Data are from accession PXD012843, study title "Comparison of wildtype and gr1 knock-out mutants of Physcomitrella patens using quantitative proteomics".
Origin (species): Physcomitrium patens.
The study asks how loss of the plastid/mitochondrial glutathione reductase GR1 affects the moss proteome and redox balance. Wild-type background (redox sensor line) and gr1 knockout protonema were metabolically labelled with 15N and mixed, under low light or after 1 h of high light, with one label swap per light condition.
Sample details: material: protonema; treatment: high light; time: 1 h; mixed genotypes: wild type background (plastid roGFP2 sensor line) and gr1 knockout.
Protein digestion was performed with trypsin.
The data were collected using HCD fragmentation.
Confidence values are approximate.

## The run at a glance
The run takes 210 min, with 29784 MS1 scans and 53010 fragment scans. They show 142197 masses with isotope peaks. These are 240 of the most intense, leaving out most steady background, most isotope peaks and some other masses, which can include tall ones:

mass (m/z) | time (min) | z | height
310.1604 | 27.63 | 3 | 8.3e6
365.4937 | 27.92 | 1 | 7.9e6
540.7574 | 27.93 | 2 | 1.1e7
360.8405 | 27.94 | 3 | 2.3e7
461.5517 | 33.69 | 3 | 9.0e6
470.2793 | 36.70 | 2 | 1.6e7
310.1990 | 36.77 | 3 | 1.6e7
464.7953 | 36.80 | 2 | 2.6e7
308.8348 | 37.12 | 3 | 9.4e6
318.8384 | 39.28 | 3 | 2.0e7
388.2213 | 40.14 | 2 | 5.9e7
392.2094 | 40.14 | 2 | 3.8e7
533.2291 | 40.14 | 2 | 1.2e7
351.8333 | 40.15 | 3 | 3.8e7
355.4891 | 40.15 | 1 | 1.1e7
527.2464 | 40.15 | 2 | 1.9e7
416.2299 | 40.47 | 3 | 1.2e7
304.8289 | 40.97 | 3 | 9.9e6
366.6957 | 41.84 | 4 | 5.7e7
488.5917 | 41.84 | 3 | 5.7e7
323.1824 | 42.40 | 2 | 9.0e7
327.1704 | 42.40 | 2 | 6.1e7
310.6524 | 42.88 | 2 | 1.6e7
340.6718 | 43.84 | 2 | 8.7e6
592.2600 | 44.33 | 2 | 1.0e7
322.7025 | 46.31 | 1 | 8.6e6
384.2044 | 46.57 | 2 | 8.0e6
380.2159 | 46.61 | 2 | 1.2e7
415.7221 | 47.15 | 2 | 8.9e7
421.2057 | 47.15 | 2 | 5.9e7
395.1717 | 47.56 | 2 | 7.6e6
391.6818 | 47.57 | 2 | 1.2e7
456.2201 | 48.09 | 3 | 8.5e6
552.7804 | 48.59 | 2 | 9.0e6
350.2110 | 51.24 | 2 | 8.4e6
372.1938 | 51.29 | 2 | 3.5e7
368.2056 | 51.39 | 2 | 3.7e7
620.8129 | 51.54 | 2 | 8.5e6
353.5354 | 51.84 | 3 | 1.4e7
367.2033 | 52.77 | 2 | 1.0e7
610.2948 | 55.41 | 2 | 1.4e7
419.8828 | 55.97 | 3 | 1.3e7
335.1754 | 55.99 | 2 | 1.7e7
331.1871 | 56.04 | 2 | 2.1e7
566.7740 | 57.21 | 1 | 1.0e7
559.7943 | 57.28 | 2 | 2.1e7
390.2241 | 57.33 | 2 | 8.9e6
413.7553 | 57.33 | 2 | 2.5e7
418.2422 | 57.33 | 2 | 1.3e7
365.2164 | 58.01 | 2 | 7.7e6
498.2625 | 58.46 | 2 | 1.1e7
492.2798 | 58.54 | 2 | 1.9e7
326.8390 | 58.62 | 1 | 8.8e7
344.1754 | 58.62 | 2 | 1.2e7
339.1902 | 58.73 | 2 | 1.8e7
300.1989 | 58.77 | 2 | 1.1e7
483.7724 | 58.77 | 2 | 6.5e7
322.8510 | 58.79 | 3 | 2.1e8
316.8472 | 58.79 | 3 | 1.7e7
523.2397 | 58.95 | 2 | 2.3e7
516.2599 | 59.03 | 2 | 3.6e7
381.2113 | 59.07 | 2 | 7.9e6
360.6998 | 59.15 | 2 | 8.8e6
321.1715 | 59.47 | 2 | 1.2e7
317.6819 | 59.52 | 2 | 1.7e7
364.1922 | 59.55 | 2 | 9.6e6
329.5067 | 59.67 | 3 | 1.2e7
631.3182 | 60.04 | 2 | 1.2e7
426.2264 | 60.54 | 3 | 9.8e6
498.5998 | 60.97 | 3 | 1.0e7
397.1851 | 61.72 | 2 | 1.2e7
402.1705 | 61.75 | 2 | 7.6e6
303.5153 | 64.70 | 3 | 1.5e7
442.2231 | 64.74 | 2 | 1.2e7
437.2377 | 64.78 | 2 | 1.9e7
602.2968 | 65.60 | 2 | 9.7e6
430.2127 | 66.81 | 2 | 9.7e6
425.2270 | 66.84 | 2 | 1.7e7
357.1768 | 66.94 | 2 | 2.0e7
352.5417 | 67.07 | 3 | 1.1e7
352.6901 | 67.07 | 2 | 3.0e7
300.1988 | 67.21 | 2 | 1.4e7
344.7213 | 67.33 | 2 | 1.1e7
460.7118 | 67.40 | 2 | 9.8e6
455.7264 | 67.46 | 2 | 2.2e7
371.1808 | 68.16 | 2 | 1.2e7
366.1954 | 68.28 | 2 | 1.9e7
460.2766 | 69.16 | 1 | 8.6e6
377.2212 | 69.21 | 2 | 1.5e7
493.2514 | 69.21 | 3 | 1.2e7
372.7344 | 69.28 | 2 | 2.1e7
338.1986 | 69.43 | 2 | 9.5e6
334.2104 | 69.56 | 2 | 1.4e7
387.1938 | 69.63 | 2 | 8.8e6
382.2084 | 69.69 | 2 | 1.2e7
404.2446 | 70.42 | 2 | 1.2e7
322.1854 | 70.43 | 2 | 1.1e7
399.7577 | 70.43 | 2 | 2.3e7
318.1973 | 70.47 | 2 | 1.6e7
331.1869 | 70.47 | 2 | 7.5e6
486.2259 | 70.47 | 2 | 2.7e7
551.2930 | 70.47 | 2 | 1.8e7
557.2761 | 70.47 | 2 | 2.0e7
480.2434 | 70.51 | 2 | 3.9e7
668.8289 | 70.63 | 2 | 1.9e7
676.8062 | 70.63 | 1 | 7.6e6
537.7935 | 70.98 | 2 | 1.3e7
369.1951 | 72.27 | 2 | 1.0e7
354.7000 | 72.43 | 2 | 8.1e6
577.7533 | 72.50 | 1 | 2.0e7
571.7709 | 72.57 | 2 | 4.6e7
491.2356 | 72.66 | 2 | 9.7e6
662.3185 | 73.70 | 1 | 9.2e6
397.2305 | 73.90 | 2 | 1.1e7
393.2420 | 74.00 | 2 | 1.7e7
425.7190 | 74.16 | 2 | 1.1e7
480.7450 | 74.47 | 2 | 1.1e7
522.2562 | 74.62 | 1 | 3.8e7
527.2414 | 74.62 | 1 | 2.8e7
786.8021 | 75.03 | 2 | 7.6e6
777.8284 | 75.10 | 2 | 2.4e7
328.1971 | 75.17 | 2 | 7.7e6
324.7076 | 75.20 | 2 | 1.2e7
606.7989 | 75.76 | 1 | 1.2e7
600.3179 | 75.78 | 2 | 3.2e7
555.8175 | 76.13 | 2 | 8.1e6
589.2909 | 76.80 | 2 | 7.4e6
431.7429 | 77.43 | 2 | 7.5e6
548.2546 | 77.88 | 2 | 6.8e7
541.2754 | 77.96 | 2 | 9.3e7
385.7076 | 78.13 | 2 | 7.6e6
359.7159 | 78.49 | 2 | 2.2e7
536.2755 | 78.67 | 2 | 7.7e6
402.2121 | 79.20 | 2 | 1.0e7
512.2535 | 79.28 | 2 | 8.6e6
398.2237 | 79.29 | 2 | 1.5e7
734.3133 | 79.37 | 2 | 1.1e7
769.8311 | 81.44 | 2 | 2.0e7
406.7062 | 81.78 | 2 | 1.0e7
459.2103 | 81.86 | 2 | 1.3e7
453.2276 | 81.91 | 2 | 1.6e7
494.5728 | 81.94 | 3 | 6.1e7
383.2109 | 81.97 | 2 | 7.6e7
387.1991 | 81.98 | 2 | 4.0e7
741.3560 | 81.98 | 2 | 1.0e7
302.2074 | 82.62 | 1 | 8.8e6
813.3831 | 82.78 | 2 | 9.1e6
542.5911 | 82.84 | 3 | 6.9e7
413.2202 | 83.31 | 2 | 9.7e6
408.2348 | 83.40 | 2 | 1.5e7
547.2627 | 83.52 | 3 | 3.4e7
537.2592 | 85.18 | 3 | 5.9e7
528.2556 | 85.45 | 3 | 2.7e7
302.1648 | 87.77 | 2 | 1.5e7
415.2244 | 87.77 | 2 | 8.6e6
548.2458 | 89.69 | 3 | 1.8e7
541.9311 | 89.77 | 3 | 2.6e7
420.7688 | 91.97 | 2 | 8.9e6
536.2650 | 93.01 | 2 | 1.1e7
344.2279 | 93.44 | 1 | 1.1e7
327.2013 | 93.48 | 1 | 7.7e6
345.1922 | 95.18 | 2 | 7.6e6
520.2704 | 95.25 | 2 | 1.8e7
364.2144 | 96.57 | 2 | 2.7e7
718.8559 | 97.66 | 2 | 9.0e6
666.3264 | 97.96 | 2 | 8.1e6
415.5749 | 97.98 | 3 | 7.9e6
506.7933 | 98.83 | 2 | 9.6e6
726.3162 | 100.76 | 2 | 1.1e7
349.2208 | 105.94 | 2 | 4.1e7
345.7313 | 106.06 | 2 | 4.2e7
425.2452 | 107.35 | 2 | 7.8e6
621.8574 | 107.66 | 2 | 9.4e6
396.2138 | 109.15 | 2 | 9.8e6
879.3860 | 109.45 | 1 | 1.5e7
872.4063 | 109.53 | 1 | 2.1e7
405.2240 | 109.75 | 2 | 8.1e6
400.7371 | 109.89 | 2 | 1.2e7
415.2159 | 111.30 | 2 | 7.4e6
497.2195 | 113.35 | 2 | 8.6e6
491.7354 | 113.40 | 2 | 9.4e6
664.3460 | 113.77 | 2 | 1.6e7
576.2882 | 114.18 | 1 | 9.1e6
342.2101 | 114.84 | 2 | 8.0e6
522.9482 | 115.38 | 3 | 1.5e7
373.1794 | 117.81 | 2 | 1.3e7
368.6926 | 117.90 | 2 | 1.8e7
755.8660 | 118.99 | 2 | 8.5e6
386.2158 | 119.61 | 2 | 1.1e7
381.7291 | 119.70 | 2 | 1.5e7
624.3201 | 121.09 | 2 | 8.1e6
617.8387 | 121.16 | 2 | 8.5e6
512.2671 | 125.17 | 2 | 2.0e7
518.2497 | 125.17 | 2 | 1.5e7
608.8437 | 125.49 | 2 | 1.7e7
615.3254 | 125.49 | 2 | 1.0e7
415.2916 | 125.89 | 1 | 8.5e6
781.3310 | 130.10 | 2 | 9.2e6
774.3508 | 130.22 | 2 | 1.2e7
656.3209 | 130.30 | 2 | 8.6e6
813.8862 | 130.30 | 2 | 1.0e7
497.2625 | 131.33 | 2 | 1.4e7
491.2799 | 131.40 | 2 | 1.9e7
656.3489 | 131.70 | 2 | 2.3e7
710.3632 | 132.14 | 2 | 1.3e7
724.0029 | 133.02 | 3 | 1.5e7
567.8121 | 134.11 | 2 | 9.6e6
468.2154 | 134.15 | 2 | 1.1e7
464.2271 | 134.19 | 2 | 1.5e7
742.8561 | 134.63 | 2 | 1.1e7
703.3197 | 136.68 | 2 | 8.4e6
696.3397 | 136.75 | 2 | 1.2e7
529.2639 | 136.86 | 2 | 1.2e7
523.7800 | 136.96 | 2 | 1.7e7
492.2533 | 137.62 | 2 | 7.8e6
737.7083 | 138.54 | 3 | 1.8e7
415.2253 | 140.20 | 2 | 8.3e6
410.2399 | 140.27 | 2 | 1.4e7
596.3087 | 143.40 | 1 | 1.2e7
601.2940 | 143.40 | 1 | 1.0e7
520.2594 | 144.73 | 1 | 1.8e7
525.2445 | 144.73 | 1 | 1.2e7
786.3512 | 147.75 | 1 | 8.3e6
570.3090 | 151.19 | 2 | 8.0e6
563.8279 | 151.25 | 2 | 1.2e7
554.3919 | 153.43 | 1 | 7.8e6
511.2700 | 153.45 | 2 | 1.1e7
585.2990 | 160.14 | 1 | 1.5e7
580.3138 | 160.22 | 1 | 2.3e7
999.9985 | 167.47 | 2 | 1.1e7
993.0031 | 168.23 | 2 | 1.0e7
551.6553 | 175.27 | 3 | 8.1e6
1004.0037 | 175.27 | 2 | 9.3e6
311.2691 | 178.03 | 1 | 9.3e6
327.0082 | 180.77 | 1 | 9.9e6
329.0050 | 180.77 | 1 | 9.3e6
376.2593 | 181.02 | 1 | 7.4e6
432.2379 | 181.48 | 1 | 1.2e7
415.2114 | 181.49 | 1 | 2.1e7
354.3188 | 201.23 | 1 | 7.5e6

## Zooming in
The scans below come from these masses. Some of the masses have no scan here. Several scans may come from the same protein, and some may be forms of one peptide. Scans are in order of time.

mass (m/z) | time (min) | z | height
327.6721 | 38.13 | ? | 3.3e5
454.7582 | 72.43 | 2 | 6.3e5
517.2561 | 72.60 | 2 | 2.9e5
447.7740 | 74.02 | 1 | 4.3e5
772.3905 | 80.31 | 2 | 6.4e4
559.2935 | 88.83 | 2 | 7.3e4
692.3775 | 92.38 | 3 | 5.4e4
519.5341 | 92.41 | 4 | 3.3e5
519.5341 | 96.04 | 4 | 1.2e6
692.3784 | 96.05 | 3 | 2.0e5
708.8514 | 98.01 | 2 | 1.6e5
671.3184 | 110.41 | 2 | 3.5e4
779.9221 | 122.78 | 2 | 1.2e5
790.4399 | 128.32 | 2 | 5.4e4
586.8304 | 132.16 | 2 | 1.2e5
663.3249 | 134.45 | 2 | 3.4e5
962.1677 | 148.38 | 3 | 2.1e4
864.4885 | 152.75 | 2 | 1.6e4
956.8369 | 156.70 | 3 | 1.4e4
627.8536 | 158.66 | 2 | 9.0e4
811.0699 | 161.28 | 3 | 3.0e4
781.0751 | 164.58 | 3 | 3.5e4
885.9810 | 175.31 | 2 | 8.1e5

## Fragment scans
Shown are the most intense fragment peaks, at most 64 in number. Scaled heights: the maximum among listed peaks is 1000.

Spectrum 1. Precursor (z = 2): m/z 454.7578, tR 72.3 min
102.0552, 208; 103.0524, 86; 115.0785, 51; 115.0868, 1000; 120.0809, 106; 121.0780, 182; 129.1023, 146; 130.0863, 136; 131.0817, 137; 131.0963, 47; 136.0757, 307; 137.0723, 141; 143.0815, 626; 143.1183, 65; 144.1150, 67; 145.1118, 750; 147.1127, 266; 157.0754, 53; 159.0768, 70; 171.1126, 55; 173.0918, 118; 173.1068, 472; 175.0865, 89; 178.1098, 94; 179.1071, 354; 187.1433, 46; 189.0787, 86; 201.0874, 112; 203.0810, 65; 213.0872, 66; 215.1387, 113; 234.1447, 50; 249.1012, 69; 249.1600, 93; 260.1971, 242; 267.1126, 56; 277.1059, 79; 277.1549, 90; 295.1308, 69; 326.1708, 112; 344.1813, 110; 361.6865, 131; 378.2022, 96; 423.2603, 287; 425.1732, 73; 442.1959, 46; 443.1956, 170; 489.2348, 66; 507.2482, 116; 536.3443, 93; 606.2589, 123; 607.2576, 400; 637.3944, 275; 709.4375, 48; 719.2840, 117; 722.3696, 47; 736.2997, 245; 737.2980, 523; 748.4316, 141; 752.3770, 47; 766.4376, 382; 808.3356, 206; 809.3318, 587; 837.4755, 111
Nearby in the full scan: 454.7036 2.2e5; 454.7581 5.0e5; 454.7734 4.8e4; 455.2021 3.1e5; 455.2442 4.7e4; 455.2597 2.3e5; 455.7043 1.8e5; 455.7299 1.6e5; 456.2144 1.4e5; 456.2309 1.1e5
Ranked matches:
1. AAETIYIK - secure, 99%
From: Uncharacterized protein (LOC112285911, A9S9Q5)
Assignments:
102.0552 imm(E)
115.0868 a2
129.1023 y1-H2O
130.0863 y1-NH3
136.0757 imm(Y)
143.0815 b2
147.1127 y1
260.1971 y2
326.1708 internal-ETI-H2O
344.1813 internal-ETI
378.2022 internal-TIY
423.2603 y3
507.2482 internal-ETIY
536.3443 y4
637.3944 y5
748.4316 y6-H2O
766.4376 y6
837.4755 y7

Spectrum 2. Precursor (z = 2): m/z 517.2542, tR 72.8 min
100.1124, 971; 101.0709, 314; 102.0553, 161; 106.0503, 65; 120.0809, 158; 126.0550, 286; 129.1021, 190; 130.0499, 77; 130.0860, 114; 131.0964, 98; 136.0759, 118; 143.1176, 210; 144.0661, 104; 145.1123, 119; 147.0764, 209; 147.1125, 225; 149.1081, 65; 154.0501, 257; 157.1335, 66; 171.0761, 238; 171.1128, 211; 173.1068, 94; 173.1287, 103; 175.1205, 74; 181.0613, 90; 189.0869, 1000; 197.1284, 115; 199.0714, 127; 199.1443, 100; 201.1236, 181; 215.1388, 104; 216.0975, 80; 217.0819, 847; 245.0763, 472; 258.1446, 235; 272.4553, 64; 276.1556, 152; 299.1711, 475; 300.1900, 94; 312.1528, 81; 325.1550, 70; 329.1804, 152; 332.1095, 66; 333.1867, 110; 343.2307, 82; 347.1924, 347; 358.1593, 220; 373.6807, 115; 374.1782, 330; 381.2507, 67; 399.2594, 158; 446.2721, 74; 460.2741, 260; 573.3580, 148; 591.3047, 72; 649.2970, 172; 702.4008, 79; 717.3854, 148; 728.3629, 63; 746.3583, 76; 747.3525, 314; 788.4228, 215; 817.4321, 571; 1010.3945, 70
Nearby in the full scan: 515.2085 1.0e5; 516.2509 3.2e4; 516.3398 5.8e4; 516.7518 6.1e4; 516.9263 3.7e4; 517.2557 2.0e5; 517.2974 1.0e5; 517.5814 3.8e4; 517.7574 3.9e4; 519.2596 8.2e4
Ranked matches:
1. SEDELIAEK - uncertain, 50%
2. SEDELLAEK - uncertain, 50%
Mass alone cannot separate the I and L versions.
From: malate dehydrogenase (NADP(+)) (LOC112278796, A0A2K1KZU0)
Assignments (first sequence):
102.0553 imm(E)
129.1021 y1-H2O
130.0860 y1-NH3
147.1125 y1
189.0869 a2
199.0714 b2-H2O
217.0819 b2
258.1446 y2-H2O
276.1556 y2
329.1804 y3-H2O
332.1095 b3
347.1924 y3
358.1593 internal-DEL
460.2741 y4
573.3580 y5
702.4008 y6
817.4321 y7

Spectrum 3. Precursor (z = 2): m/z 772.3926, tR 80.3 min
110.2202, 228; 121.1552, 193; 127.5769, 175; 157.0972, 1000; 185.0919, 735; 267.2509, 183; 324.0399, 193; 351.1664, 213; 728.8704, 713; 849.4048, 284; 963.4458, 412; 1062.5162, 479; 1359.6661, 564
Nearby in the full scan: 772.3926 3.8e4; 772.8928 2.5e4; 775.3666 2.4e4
Ranked matches:
1. SPPSIVNESSGQVSR - probable, 90%
From: EF-hand domain-containing protein (LOC112278942, A0A2K1L344)
Assignments:
157.0972 a2
185.0919 b2
351.1664 b4-H2O
728.8704 y14++
849.4048 y8
963.4458 y9
1062.5162 y10

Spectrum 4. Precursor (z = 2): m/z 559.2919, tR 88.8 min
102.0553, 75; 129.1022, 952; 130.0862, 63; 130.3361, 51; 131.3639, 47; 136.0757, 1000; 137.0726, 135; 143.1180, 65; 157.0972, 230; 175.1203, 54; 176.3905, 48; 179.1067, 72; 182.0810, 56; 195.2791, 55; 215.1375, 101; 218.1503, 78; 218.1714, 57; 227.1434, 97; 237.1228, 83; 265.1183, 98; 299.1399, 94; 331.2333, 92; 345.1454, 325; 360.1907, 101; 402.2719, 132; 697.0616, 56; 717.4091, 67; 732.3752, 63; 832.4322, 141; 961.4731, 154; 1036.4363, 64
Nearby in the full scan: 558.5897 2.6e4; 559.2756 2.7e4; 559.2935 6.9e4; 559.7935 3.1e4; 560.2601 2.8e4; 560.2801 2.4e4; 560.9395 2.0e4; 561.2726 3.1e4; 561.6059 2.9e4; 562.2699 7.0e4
Ranked matches:
1. GVEDSDIALAK - secure, 99%
From: Phosphoglycerate kinase (LOC112287899, A9TR23)
Assignments:
102.0553 imm(E)
129.1022 a2
130.0862 y1-NH3
157.0972 b2
218.1503 y2
331.2333 y3
402.2719 y4
717.4091 y7
832.4322 y8
961.4731 y9

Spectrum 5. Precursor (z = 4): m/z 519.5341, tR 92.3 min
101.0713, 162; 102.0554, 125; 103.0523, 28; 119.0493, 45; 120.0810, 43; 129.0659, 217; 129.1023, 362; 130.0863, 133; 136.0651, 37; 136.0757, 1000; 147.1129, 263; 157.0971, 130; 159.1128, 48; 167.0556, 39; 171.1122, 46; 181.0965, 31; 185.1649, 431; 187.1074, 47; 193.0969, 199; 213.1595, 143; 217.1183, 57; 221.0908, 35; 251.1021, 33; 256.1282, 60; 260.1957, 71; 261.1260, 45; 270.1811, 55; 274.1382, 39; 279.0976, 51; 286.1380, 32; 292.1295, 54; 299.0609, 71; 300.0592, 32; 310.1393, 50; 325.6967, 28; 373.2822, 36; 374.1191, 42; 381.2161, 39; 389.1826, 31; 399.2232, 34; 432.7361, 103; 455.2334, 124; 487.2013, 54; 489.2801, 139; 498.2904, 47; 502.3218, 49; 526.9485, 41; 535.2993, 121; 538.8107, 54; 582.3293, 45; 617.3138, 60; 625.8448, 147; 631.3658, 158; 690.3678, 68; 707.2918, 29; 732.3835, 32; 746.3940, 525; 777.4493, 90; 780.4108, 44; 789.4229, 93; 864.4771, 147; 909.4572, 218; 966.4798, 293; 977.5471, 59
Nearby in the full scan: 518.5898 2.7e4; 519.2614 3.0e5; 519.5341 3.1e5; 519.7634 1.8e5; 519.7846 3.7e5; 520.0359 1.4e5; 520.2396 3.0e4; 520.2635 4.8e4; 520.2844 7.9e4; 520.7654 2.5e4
Ranked matches:
1. VIGVEPTESSVLSGGKPGPHK - secure, 99%
From: a variant or close relative of Cysteine synthase (LOC112295490, A0A2K1IZX4)
Assignments:
102.0554 imm(E)
129.1023 y1-H2O
130.0863 y1-NH3
147.1129 y1
185.1649 a2
213.1595 b2
256.1282 internal-SSV-H2O
270.1811 b3
274.1382 internal-SSV
286.1380 internal-GVE
399.2232 internal-IGVE
432.7361 y9++
489.2801 y10++
498.2904 b5
535.2993 y5
538.8107 y11++
582.3293 y12++
625.8448 y13++
690.3678 y14++
732.3835 y15-NH3++
780.4108 y16-H2O++
789.4229 y16++
864.4771 y9
977.5471 y10

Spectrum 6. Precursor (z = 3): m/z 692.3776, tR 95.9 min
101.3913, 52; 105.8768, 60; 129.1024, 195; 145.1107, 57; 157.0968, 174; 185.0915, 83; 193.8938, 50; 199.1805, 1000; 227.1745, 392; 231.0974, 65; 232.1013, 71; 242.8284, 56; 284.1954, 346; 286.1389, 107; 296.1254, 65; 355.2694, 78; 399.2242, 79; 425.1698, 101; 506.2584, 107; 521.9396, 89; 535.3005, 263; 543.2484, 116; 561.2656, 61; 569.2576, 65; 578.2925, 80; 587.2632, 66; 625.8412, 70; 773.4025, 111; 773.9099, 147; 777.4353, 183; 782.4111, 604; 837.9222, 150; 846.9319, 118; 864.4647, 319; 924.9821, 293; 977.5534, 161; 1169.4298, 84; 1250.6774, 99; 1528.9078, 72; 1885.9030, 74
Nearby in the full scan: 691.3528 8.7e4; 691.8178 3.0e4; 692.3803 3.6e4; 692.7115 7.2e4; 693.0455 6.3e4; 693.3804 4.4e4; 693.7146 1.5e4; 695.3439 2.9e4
Ranked matches:
1. IIGVEPSESSVLSGGKPGPHK - probable, 90%
From: Cysteine synthase (LOC112295490, A0A2K1IZX4)
Assignments:
129.1024 y1-H2O
157.0968 internal-GV
185.0915 internal-PS
199.1805 a2
227.1745 b2
284.1954 b3
286.1389 internal-GVE
399.2242 internal-IGVE
535.3005 y5
587.2632 internal-PSESSV
625.8412 y13++
773.4025 y16-H2O++
773.9099 y16-NH3++
777.4353 y8
782.4111 y16++
837.9222 y17-H2O++
846.9319 y17++
864.4647 y9
924.9821 y19++
977.5534 y10
1250.6774 y13

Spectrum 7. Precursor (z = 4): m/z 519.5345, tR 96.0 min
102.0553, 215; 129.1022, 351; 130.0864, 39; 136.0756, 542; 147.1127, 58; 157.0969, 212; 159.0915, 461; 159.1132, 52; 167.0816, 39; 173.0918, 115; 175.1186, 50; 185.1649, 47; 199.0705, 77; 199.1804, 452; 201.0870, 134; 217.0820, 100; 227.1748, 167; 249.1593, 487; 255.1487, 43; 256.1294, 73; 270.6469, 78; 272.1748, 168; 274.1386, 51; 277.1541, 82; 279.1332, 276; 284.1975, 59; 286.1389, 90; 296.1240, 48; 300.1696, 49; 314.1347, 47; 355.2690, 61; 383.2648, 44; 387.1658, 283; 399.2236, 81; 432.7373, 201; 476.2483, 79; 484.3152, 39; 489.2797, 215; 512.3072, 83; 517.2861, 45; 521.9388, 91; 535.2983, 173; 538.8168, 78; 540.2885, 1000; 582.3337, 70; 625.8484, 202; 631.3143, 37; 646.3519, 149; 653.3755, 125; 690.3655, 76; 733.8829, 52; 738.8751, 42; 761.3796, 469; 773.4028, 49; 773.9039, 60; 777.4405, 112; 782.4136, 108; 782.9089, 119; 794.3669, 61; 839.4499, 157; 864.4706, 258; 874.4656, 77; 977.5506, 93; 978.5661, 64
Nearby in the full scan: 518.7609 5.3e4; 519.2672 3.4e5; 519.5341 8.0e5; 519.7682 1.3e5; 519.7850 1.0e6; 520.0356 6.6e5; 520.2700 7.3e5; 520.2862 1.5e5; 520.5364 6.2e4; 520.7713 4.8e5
Same neutral mass as scan 6, in a different charge state and at about the same time. Recurring here: scan 6's b2, b3, y5, y8, y9, y10, y13++ and y16++.
Ranked matches:
1. IIGVEPSESSVLSGGKPGPHK - secure, 99%
From: Cysteine synthase (LOC112295490, A0A2K1IZX4)
Assignments:
102.0553 imm(E)
129.1022 y1-H2O
130.0864 y1-NH3
147.1127 y1
199.1804 a2
227.1748 b2
256.1294 internal-SSV-H2O
274.1386 internal-SSV
284.1975 b3
286.1389 internal-GVE
296.1240 internal-EPS-H2O
314.1347 internal-EPS
355.2690 a4
383.2648 b4
399.2236 internal-IGVE
432.7373 y9++
484.3152 a5
489.2797 y10++
512.3072 b5
521.9388 y16+++
535.2983 y5
538.8168 y11++
582.3337 y12++
625.8484 y13++
690.3655 y14++
733.8829 y15++
773.4028 y16-H2O++
773.9039 y16-NH3++
777.4405 y8
782.4136 y16++
782.9089 y16++ isotope
864.4706 y9
977.5506 y10

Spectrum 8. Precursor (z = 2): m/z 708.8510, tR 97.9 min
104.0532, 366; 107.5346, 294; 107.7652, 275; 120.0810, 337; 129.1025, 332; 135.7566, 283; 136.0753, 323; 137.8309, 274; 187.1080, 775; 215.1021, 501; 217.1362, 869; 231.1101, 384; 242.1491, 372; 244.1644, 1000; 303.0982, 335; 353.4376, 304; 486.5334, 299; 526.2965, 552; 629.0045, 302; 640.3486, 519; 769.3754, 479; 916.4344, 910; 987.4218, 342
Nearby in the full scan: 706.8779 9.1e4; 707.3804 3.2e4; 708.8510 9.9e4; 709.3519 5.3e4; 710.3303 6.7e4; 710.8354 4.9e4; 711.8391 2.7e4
Ranked matches:
1. MLQQFENPANPK - probable, 90%
From: Cysteine synthase (LOC112295490, A0A2K1IZX4)
Assignments:
104.0532 imm(M)
120.0810 imm(F)
129.1025 y1-H2O
217.1362 a2
242.1491 internal-LQ
244.1644 y2
526.2965 y5
640.3486 y6
769.3754 y7
916.4344 y8

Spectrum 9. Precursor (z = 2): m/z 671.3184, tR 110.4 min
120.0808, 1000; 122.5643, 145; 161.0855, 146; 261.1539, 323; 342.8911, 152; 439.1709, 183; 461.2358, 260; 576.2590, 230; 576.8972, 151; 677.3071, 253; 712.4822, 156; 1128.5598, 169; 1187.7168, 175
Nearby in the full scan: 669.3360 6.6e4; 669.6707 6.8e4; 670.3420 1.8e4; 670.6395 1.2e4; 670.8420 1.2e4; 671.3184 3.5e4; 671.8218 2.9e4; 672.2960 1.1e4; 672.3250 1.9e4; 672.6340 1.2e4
Ranked matches:
1. IGFSM(+15.99)ITDAENK - probable, 90%
From: Cysteine synthase (LOC112295490, A0A2K1IZX4)
Assignments:
120.0808 imm(F)
261.1539 y2
461.2358 y4
576.2590 y5
677.3071 y6

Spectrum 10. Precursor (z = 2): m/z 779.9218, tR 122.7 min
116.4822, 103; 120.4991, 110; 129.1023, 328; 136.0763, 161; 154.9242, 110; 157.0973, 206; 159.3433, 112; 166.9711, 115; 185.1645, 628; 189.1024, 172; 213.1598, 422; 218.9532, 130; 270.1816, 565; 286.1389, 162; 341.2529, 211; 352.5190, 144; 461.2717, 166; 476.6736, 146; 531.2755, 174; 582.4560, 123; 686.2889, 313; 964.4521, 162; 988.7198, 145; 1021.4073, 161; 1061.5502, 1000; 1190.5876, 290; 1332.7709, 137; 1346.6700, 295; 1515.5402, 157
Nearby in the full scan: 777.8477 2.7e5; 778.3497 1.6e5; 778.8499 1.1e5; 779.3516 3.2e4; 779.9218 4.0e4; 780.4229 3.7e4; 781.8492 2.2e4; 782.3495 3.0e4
Compared with scan 5, this peptide measures about 516.28 Da lighter. Recurring here: that scan's b2 and b3. Shifted by that mass, divided by the ion's charge: scan 5's y10 to 461.2717 (y5 here), y16++ to 531.2755 (y11++ here).
Ranked matches:
1. VIGVEPTESSVLSGGK - probable, 90%
From: a variant or close relative of Cysteine synthase (LOC112295490, A0A2K1IZX4)
Assignments:
129.1023 y1-H2O
157.0973 internal-GV
185.1645 a2
213.1598 b2
270.1816 b3
286.1389 internal-GVE
461.2717 y5
531.2755 y11++
1061.5502 y11
1190.5876 y12
1346.6700 y14

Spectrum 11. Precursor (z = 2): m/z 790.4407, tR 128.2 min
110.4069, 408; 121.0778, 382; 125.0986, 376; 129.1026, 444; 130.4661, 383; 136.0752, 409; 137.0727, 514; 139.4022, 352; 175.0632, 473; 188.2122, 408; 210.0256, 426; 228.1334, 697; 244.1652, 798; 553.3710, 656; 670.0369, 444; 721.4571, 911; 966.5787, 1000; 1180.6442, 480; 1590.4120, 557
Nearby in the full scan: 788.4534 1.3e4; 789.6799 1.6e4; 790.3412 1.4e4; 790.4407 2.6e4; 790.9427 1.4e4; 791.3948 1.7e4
Ranked matches:
1. GLGATDVSSAPAPVLPK - probable, 90%
From: non-specific serine/threonine protein kinase (PHOTA1, Q6BCU1)
Assignments:
129.1026 y1-H2O
228.1334 b3
244.1652 y2
553.3710 y5
721.4571 y7
1180.6442 y12

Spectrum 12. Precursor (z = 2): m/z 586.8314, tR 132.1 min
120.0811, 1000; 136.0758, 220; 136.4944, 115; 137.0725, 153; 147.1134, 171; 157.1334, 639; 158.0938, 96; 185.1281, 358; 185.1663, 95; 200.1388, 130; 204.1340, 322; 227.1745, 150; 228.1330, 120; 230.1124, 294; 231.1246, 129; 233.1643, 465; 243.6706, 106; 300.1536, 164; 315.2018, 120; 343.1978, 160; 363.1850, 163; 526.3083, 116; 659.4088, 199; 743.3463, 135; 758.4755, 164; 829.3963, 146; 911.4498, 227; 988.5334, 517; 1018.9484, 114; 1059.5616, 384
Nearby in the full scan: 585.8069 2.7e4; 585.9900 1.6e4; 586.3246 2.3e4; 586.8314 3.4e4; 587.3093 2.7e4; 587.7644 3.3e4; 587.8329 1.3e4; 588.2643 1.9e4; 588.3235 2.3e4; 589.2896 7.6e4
Ranked matches:
1. IADDVTQLIGK - secure, 99%
From: Cysteine synthase (LOC112295490, A0A2K1IZX4)
Assignments:
147.1134 y1
157.1334 a2
185.1281 b2
204.1340 y2
227.1745 internal-LI
230.1124 internal-TQ
300.1536 b3
343.1978 internal-TQL
659.4088 y6
743.3463 b7
758.4755 y7
988.5334 y9
1059.5616 y10

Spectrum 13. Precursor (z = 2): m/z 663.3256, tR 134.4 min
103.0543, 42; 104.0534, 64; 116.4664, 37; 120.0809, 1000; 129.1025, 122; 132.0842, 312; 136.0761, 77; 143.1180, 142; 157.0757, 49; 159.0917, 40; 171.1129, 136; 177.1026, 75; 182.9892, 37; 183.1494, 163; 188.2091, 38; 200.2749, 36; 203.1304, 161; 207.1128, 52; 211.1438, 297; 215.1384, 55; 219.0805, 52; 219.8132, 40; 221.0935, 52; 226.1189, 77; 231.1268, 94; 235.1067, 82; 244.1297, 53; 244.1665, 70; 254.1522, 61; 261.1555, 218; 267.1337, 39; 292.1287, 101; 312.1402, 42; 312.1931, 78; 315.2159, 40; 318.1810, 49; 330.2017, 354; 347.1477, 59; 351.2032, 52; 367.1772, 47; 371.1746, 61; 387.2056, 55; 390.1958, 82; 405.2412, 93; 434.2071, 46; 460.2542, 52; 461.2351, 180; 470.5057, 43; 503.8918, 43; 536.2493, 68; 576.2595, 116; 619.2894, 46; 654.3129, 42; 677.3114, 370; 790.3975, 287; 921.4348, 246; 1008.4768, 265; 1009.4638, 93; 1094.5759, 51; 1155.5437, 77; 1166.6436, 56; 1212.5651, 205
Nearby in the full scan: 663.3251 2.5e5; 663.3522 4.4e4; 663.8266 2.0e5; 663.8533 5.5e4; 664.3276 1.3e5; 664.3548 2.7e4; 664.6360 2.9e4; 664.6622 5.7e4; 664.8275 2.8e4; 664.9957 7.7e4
Against scan 9, this peptide measures about 15.99 Da lighter. Recurring here: scan 9's y2, y4, y5 and y6.
Ranked matches:
1. IGFSMITDAENK - secure, 99%
From: Cysteine synthase (LOC112295490, A0A2K1IZX4)
Assignments:
104.0534 imm(M)
120.0809 imm(F)
129.1025 y1-H2O
143.1180 a2
171.1129 b2
207.1128 internal-FS-CO
215.1384 internal-IT
219.0805 internal-SM
235.1067 internal-FS
244.1297 y2-NH3
261.1555 y2
292.1287 internal-GFS
318.1810 b3
387.2056 b4-H2O
390.1958 y3
461.2351 y4
536.2493 b5
576.2595 y5
654.3129 p-H2O++
677.3114 y6
790.3975 y7
921.4348 y8
1008.4768 y9
1155.5437 y10
1212.5651 y11

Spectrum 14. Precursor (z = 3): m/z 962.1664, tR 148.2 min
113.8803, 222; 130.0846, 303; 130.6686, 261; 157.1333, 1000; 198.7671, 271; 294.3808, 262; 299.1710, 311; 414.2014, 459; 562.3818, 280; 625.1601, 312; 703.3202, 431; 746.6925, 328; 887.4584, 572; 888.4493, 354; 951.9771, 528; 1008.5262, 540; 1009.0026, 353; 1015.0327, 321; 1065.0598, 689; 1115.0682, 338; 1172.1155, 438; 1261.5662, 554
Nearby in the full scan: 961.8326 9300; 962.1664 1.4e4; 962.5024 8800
Ranked matches:
1. ALNDQNVLLEGTLLKPNM(+15.99)VTPGSDAEK picked at isotope +1 - favoured, 75%
2. ALNDQN(+0.98)VLLEGTLLKPNM(+15.99)VTPGSDAEK - outside chance, 15%
The extra dalton could be deamidation or an isotope peak.
From: Fructose-bisphosphate aldolase (LOC112292683, A9SQI1)
Assignments (first sequence):
130.0846 y1-NH3
157.1333 a2
299.1710 b3
414.2014 b4
703.3202 y7
887.4584 y17++
951.9771 y18++
1008.5262 y19++
1065.0598 y20++
1261.5662 y12

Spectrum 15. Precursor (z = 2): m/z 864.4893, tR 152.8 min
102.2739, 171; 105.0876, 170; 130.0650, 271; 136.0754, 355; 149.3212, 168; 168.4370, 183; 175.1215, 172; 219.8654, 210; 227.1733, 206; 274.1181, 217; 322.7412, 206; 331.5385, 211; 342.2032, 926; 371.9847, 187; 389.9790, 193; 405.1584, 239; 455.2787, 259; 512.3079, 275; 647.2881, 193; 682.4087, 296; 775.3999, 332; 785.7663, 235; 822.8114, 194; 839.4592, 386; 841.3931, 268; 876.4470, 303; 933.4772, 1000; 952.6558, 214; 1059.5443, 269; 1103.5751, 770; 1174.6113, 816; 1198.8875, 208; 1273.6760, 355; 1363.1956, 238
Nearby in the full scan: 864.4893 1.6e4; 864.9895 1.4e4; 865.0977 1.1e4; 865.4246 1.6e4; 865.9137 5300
Ranked matches:
1. IDILVAGIGTGGTVTGAGR - secure, 99%
From: Cysteine synthase (LOC112295490, A0A2K1IZX4)
Assignments:
227.1733 internal-IL
342.2032 b3
455.2787 b4
682.4087 b7
775.3999 y9
876.4470 y10
933.4772 y11
1103.5751 y13
1174.6113 y14
1273.6760 y15

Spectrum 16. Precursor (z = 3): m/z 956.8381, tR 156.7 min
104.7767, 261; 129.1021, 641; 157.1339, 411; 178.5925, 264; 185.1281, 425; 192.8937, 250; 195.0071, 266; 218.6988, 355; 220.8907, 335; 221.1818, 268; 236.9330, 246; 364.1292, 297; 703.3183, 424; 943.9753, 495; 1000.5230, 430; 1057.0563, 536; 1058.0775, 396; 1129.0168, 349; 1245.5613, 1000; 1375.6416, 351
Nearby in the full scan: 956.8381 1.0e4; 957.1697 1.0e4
Ranked matches:
1. ALNDQNVLLEGTLLKPNMVTPGSDAEK picked at isotope +1 - uncertain, 55%
From: Fructose-bisphosphate aldolase (LOC112292683, A9SQI1), if the peptide is right
Assignments:
129.1021 y1-H2O
157.1339 a2
185.1281 b2
703.3183 y7
943.9753 y18++
1000.5230 y19++
1057.0563 y20++
1245.5613 y12

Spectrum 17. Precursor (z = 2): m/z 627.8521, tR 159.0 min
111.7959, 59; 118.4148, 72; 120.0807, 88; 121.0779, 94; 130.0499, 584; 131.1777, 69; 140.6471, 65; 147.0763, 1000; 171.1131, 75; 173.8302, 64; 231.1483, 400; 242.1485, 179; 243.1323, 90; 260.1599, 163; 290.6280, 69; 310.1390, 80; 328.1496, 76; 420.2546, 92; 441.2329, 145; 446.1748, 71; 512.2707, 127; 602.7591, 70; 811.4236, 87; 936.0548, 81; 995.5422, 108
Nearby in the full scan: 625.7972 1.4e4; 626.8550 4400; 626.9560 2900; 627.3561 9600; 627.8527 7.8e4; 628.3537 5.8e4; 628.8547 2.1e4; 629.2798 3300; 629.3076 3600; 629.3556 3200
Ranked matches:
1. IGALEPTELAIQ - probable, 85%
From: Fructose-bisphosphate aldolase (LOC112292683, A9SQI1)
Assignments:
130.0499 y1-NH3
147.0763 y1
171.1131 b2
242.1485 b3
243.1323 y2-NH3
260.1599 y2
310.1390 internal-EPT-H2O
328.1496 internal-EPT
441.2329 internal-LEPT
512.2707 internal-PTELA
811.4236 b8
995.5422 b10

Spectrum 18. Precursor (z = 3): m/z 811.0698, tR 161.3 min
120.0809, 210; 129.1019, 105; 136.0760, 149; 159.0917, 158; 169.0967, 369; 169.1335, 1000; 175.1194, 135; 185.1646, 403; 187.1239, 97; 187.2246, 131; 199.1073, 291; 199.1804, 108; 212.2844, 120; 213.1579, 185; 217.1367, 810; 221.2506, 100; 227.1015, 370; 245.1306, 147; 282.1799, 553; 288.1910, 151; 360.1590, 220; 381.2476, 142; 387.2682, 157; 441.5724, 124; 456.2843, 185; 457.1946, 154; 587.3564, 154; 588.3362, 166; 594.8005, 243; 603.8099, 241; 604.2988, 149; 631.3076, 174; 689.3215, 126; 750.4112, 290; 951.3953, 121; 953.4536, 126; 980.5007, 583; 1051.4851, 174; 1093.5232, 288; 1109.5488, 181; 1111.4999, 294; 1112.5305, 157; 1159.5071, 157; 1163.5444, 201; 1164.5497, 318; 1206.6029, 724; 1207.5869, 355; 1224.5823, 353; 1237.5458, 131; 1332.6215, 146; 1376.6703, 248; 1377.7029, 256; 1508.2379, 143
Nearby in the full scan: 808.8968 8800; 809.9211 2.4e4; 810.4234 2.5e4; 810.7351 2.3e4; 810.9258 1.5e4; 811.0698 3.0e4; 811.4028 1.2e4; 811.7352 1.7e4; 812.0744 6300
Ranked matches:
1. LMDIDSEHLGIPETEYEAIVR picked at isotope +1 - secure, 99%
From: DNA sliding clamp PCNA (LOC112290025, A9S3Y9)
Assignments:
136.0760 imm(Y)
175.1194 y1
217.1367 a2
245.1306 b2
360.1590 b3
381.2476 internal-LGIP
387.2682 y3
457.1946 internal-PETE
587.3564 y5
594.8005 y10-H2O++
603.8099 y10++
750.4112 y6
980.5007 y8
1093.5232 y19++
1109.5488 y9
1111.4999 b10
1206.6029 y10
1224.5823 b11

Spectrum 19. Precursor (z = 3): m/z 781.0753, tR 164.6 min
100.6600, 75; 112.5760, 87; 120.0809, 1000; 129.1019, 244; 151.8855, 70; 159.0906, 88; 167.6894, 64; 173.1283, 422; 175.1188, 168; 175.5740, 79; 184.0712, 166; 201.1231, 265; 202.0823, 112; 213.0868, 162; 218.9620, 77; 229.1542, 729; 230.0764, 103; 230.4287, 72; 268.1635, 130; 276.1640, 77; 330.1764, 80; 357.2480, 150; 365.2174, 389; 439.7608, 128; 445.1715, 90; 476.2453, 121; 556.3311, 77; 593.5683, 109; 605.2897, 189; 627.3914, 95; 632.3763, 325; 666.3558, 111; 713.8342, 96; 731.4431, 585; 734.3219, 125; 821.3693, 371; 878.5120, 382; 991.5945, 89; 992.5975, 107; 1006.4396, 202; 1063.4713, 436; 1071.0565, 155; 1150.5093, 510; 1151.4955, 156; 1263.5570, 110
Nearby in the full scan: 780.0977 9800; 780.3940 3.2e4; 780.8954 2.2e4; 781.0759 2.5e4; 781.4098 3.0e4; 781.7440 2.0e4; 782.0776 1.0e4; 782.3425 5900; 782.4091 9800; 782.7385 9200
Ranked matches:
1. TVPPAVPGIVFLSGGQSEEEATR - secure, 99%
From: Fructose-bisphosphate aldolase (LOC112292683, A9SQI1)
Assignments:
120.0809 imm(F)
173.1283 a2
175.1188 y1
184.0712 internal-SGG-H2O
201.1231 b2
202.0823 internal-SGG
268.1635 internal-PAV
276.1640 y2
330.1764 y3-NH3
365.2174 internal-VPPA
476.2453 y4
605.2897 y5
734.3219 y6
821.3693 y7
1006.4396 y9
1063.4713 y10
1071.0565 y21++
1150.5093 y11
1263.5570 y12

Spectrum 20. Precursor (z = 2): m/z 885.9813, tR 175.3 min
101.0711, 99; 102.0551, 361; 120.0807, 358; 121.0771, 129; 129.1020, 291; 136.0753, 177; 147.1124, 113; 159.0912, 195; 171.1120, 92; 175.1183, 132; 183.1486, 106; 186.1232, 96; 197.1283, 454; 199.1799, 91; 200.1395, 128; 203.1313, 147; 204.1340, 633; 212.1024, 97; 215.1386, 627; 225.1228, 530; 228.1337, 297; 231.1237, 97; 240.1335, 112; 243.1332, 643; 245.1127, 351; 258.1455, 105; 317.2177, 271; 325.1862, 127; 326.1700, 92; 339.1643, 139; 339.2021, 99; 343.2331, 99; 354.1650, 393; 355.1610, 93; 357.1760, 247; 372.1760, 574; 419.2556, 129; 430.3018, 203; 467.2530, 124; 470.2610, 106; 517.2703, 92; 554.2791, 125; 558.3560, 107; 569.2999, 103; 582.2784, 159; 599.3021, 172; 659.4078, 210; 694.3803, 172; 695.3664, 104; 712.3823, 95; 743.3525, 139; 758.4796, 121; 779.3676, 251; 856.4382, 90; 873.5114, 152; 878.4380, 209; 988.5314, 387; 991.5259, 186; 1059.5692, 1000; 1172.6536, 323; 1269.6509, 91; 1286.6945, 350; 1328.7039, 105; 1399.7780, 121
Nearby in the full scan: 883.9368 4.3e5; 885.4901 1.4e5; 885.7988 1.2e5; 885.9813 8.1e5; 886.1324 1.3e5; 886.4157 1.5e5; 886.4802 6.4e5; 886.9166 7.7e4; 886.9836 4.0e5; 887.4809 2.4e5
Relative to scan 12, this peptide measures about 598.30 Da heavier. Shared peaks include scan 12's y1, y2, y6, y7, y9 and y10.
Ranked matches:
1. ELELNIADDVTQLIGK - secure, 99%
From: Cysteine synthase (LOC112295490, A0A2K1IZX4)
Assignments:
101.0711 imm(Q)
102.0551 a1
129.1020 y1-H2O
147.1124 y1
171.1120 internal-IG
186.1232 y2-H2O
200.1395 internal-LN-CO
204.1340 y2
215.1386 a2
225.1228 b2-H2O
228.1337 internal-LN
243.1332 b2
317.2177 y3
339.1643 internal-ELN-H2O
354.1650 b3-H2O
357.1760 internal-ELN
372.1760 b3
430.3018 y4
467.2530 b4-H2O
470.2610 internal-LELN
558.3560 y5
582.2784 b5-NH3
599.3021 b5
659.4078 y6
694.3803 b6-H2O
695.3664 b6-NH3
712.3823 b6
758.4796 y7
873.5114 y8
988.5314 y9
1059.5692 y10
1172.6536 y11
1286.6945 y12
1399.7780 y13

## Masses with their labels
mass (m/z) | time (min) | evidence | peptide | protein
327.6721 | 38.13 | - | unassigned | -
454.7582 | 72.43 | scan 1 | AAETIYIK | Uncharacterized protein (A9S9Q5)
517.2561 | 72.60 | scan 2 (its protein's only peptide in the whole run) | SEDELIAEK (I or L uncertain) | malate dehydrogenase (NADP(+)) (A0A2K1KZU0) (rests on one peptide)
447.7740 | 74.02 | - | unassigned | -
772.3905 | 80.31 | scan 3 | SPPSIVNESSGQVSR | EF-hand domain-containing protein (A0A2K1L344)
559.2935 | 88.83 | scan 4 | GVEDSDIALAK | Phosphoglycerate kinase (A9TR23)
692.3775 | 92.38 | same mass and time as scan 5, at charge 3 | VIGVEPTESSVLSGGKPGPHK | a variant or close relative of Cysteine synthase (A0A2K1IZX4)
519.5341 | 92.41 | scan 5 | VIGVEPTESSVLSGGKPGPHK | a variant or close relative of Cysteine synthase (A0A2K1IZX4)
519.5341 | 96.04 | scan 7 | IIGVEPSESSVLSGGKPGPHK | Cysteine synthase (A0A2K1IZX4)
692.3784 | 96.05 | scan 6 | IIGVEPSESSVLSGGKPGPHK | Cysteine synthase (A0A2K1IZX4)
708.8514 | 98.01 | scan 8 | MLQQFENPANPK | Cysteine synthase (A0A2K1IZX4)
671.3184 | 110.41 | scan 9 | IGFSM(+15.99)ITDAENK | Cysteine synthase (A0A2K1IZX4)
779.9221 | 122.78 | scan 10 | VIGVEPTESSVLSGGK | a variant or close relative of Cysteine synthase (A0A2K1IZX4)
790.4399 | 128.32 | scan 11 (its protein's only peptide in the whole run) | GLGATDVSSAPAPVLPK | PHOTA1 (rests on one peptide)
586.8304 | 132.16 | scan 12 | IADDVTQLIGK | Cysteine synthase (A0A2K1IZX4)
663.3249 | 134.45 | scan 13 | IGFSMITDAENK | Cysteine synthase (A0A2K1IZX4)
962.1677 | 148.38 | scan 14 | ALNDQNVLLEGTLLKPNM(+15.99)VTPGSDAEK picked at isotope +1 (uncertain) | Fructose-bisphosphate aldolase (A9SQI1)
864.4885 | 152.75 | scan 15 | IDILVAGIGTGGTVTGAGR | Cysteine synthase (A0A2K1IZX4)
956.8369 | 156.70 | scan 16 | ALNDQNVLLEGTLLKPNMVTPGSDAEK picked at isotope +1 (uncertain) | Fructose-bisphosphate aldolase (A9SQI1), if the peptide is right
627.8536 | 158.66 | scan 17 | IGALEPTELAIQ | Fructose-bisphosphate aldolase (A9SQI1)
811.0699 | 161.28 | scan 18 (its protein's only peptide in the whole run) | LMDIDSEHLGIPETEYEAIVR picked at isotope +1 | DNA sliding clamp PCNA (A9S3Y9) (rests on one peptide)
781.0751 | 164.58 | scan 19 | TVPPAVPGIVFLSGGQSEEEATR | Fructose-bisphosphate aldolase (A9SQI1)
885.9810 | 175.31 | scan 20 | ELELNIADDVTQLIGK | Cysteine synthase (A0A2K1IZX4)

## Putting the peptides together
- Scans 5, 6, 7, 8, 9, 10, 12, 13, 15 and 20: 8 peptides of Cysteine synthase (LOC112295490, A0A2K1IZX4) or of its close relatives.
- Scans 14, 17 and 19: 3 peptides of Fructose-bisphosphate aldolase (LOC112292683, A9SQI1). These scans cover residues 149-160, 211-237 and 254-276 of its 356 residues. Scan 16 may belong here too.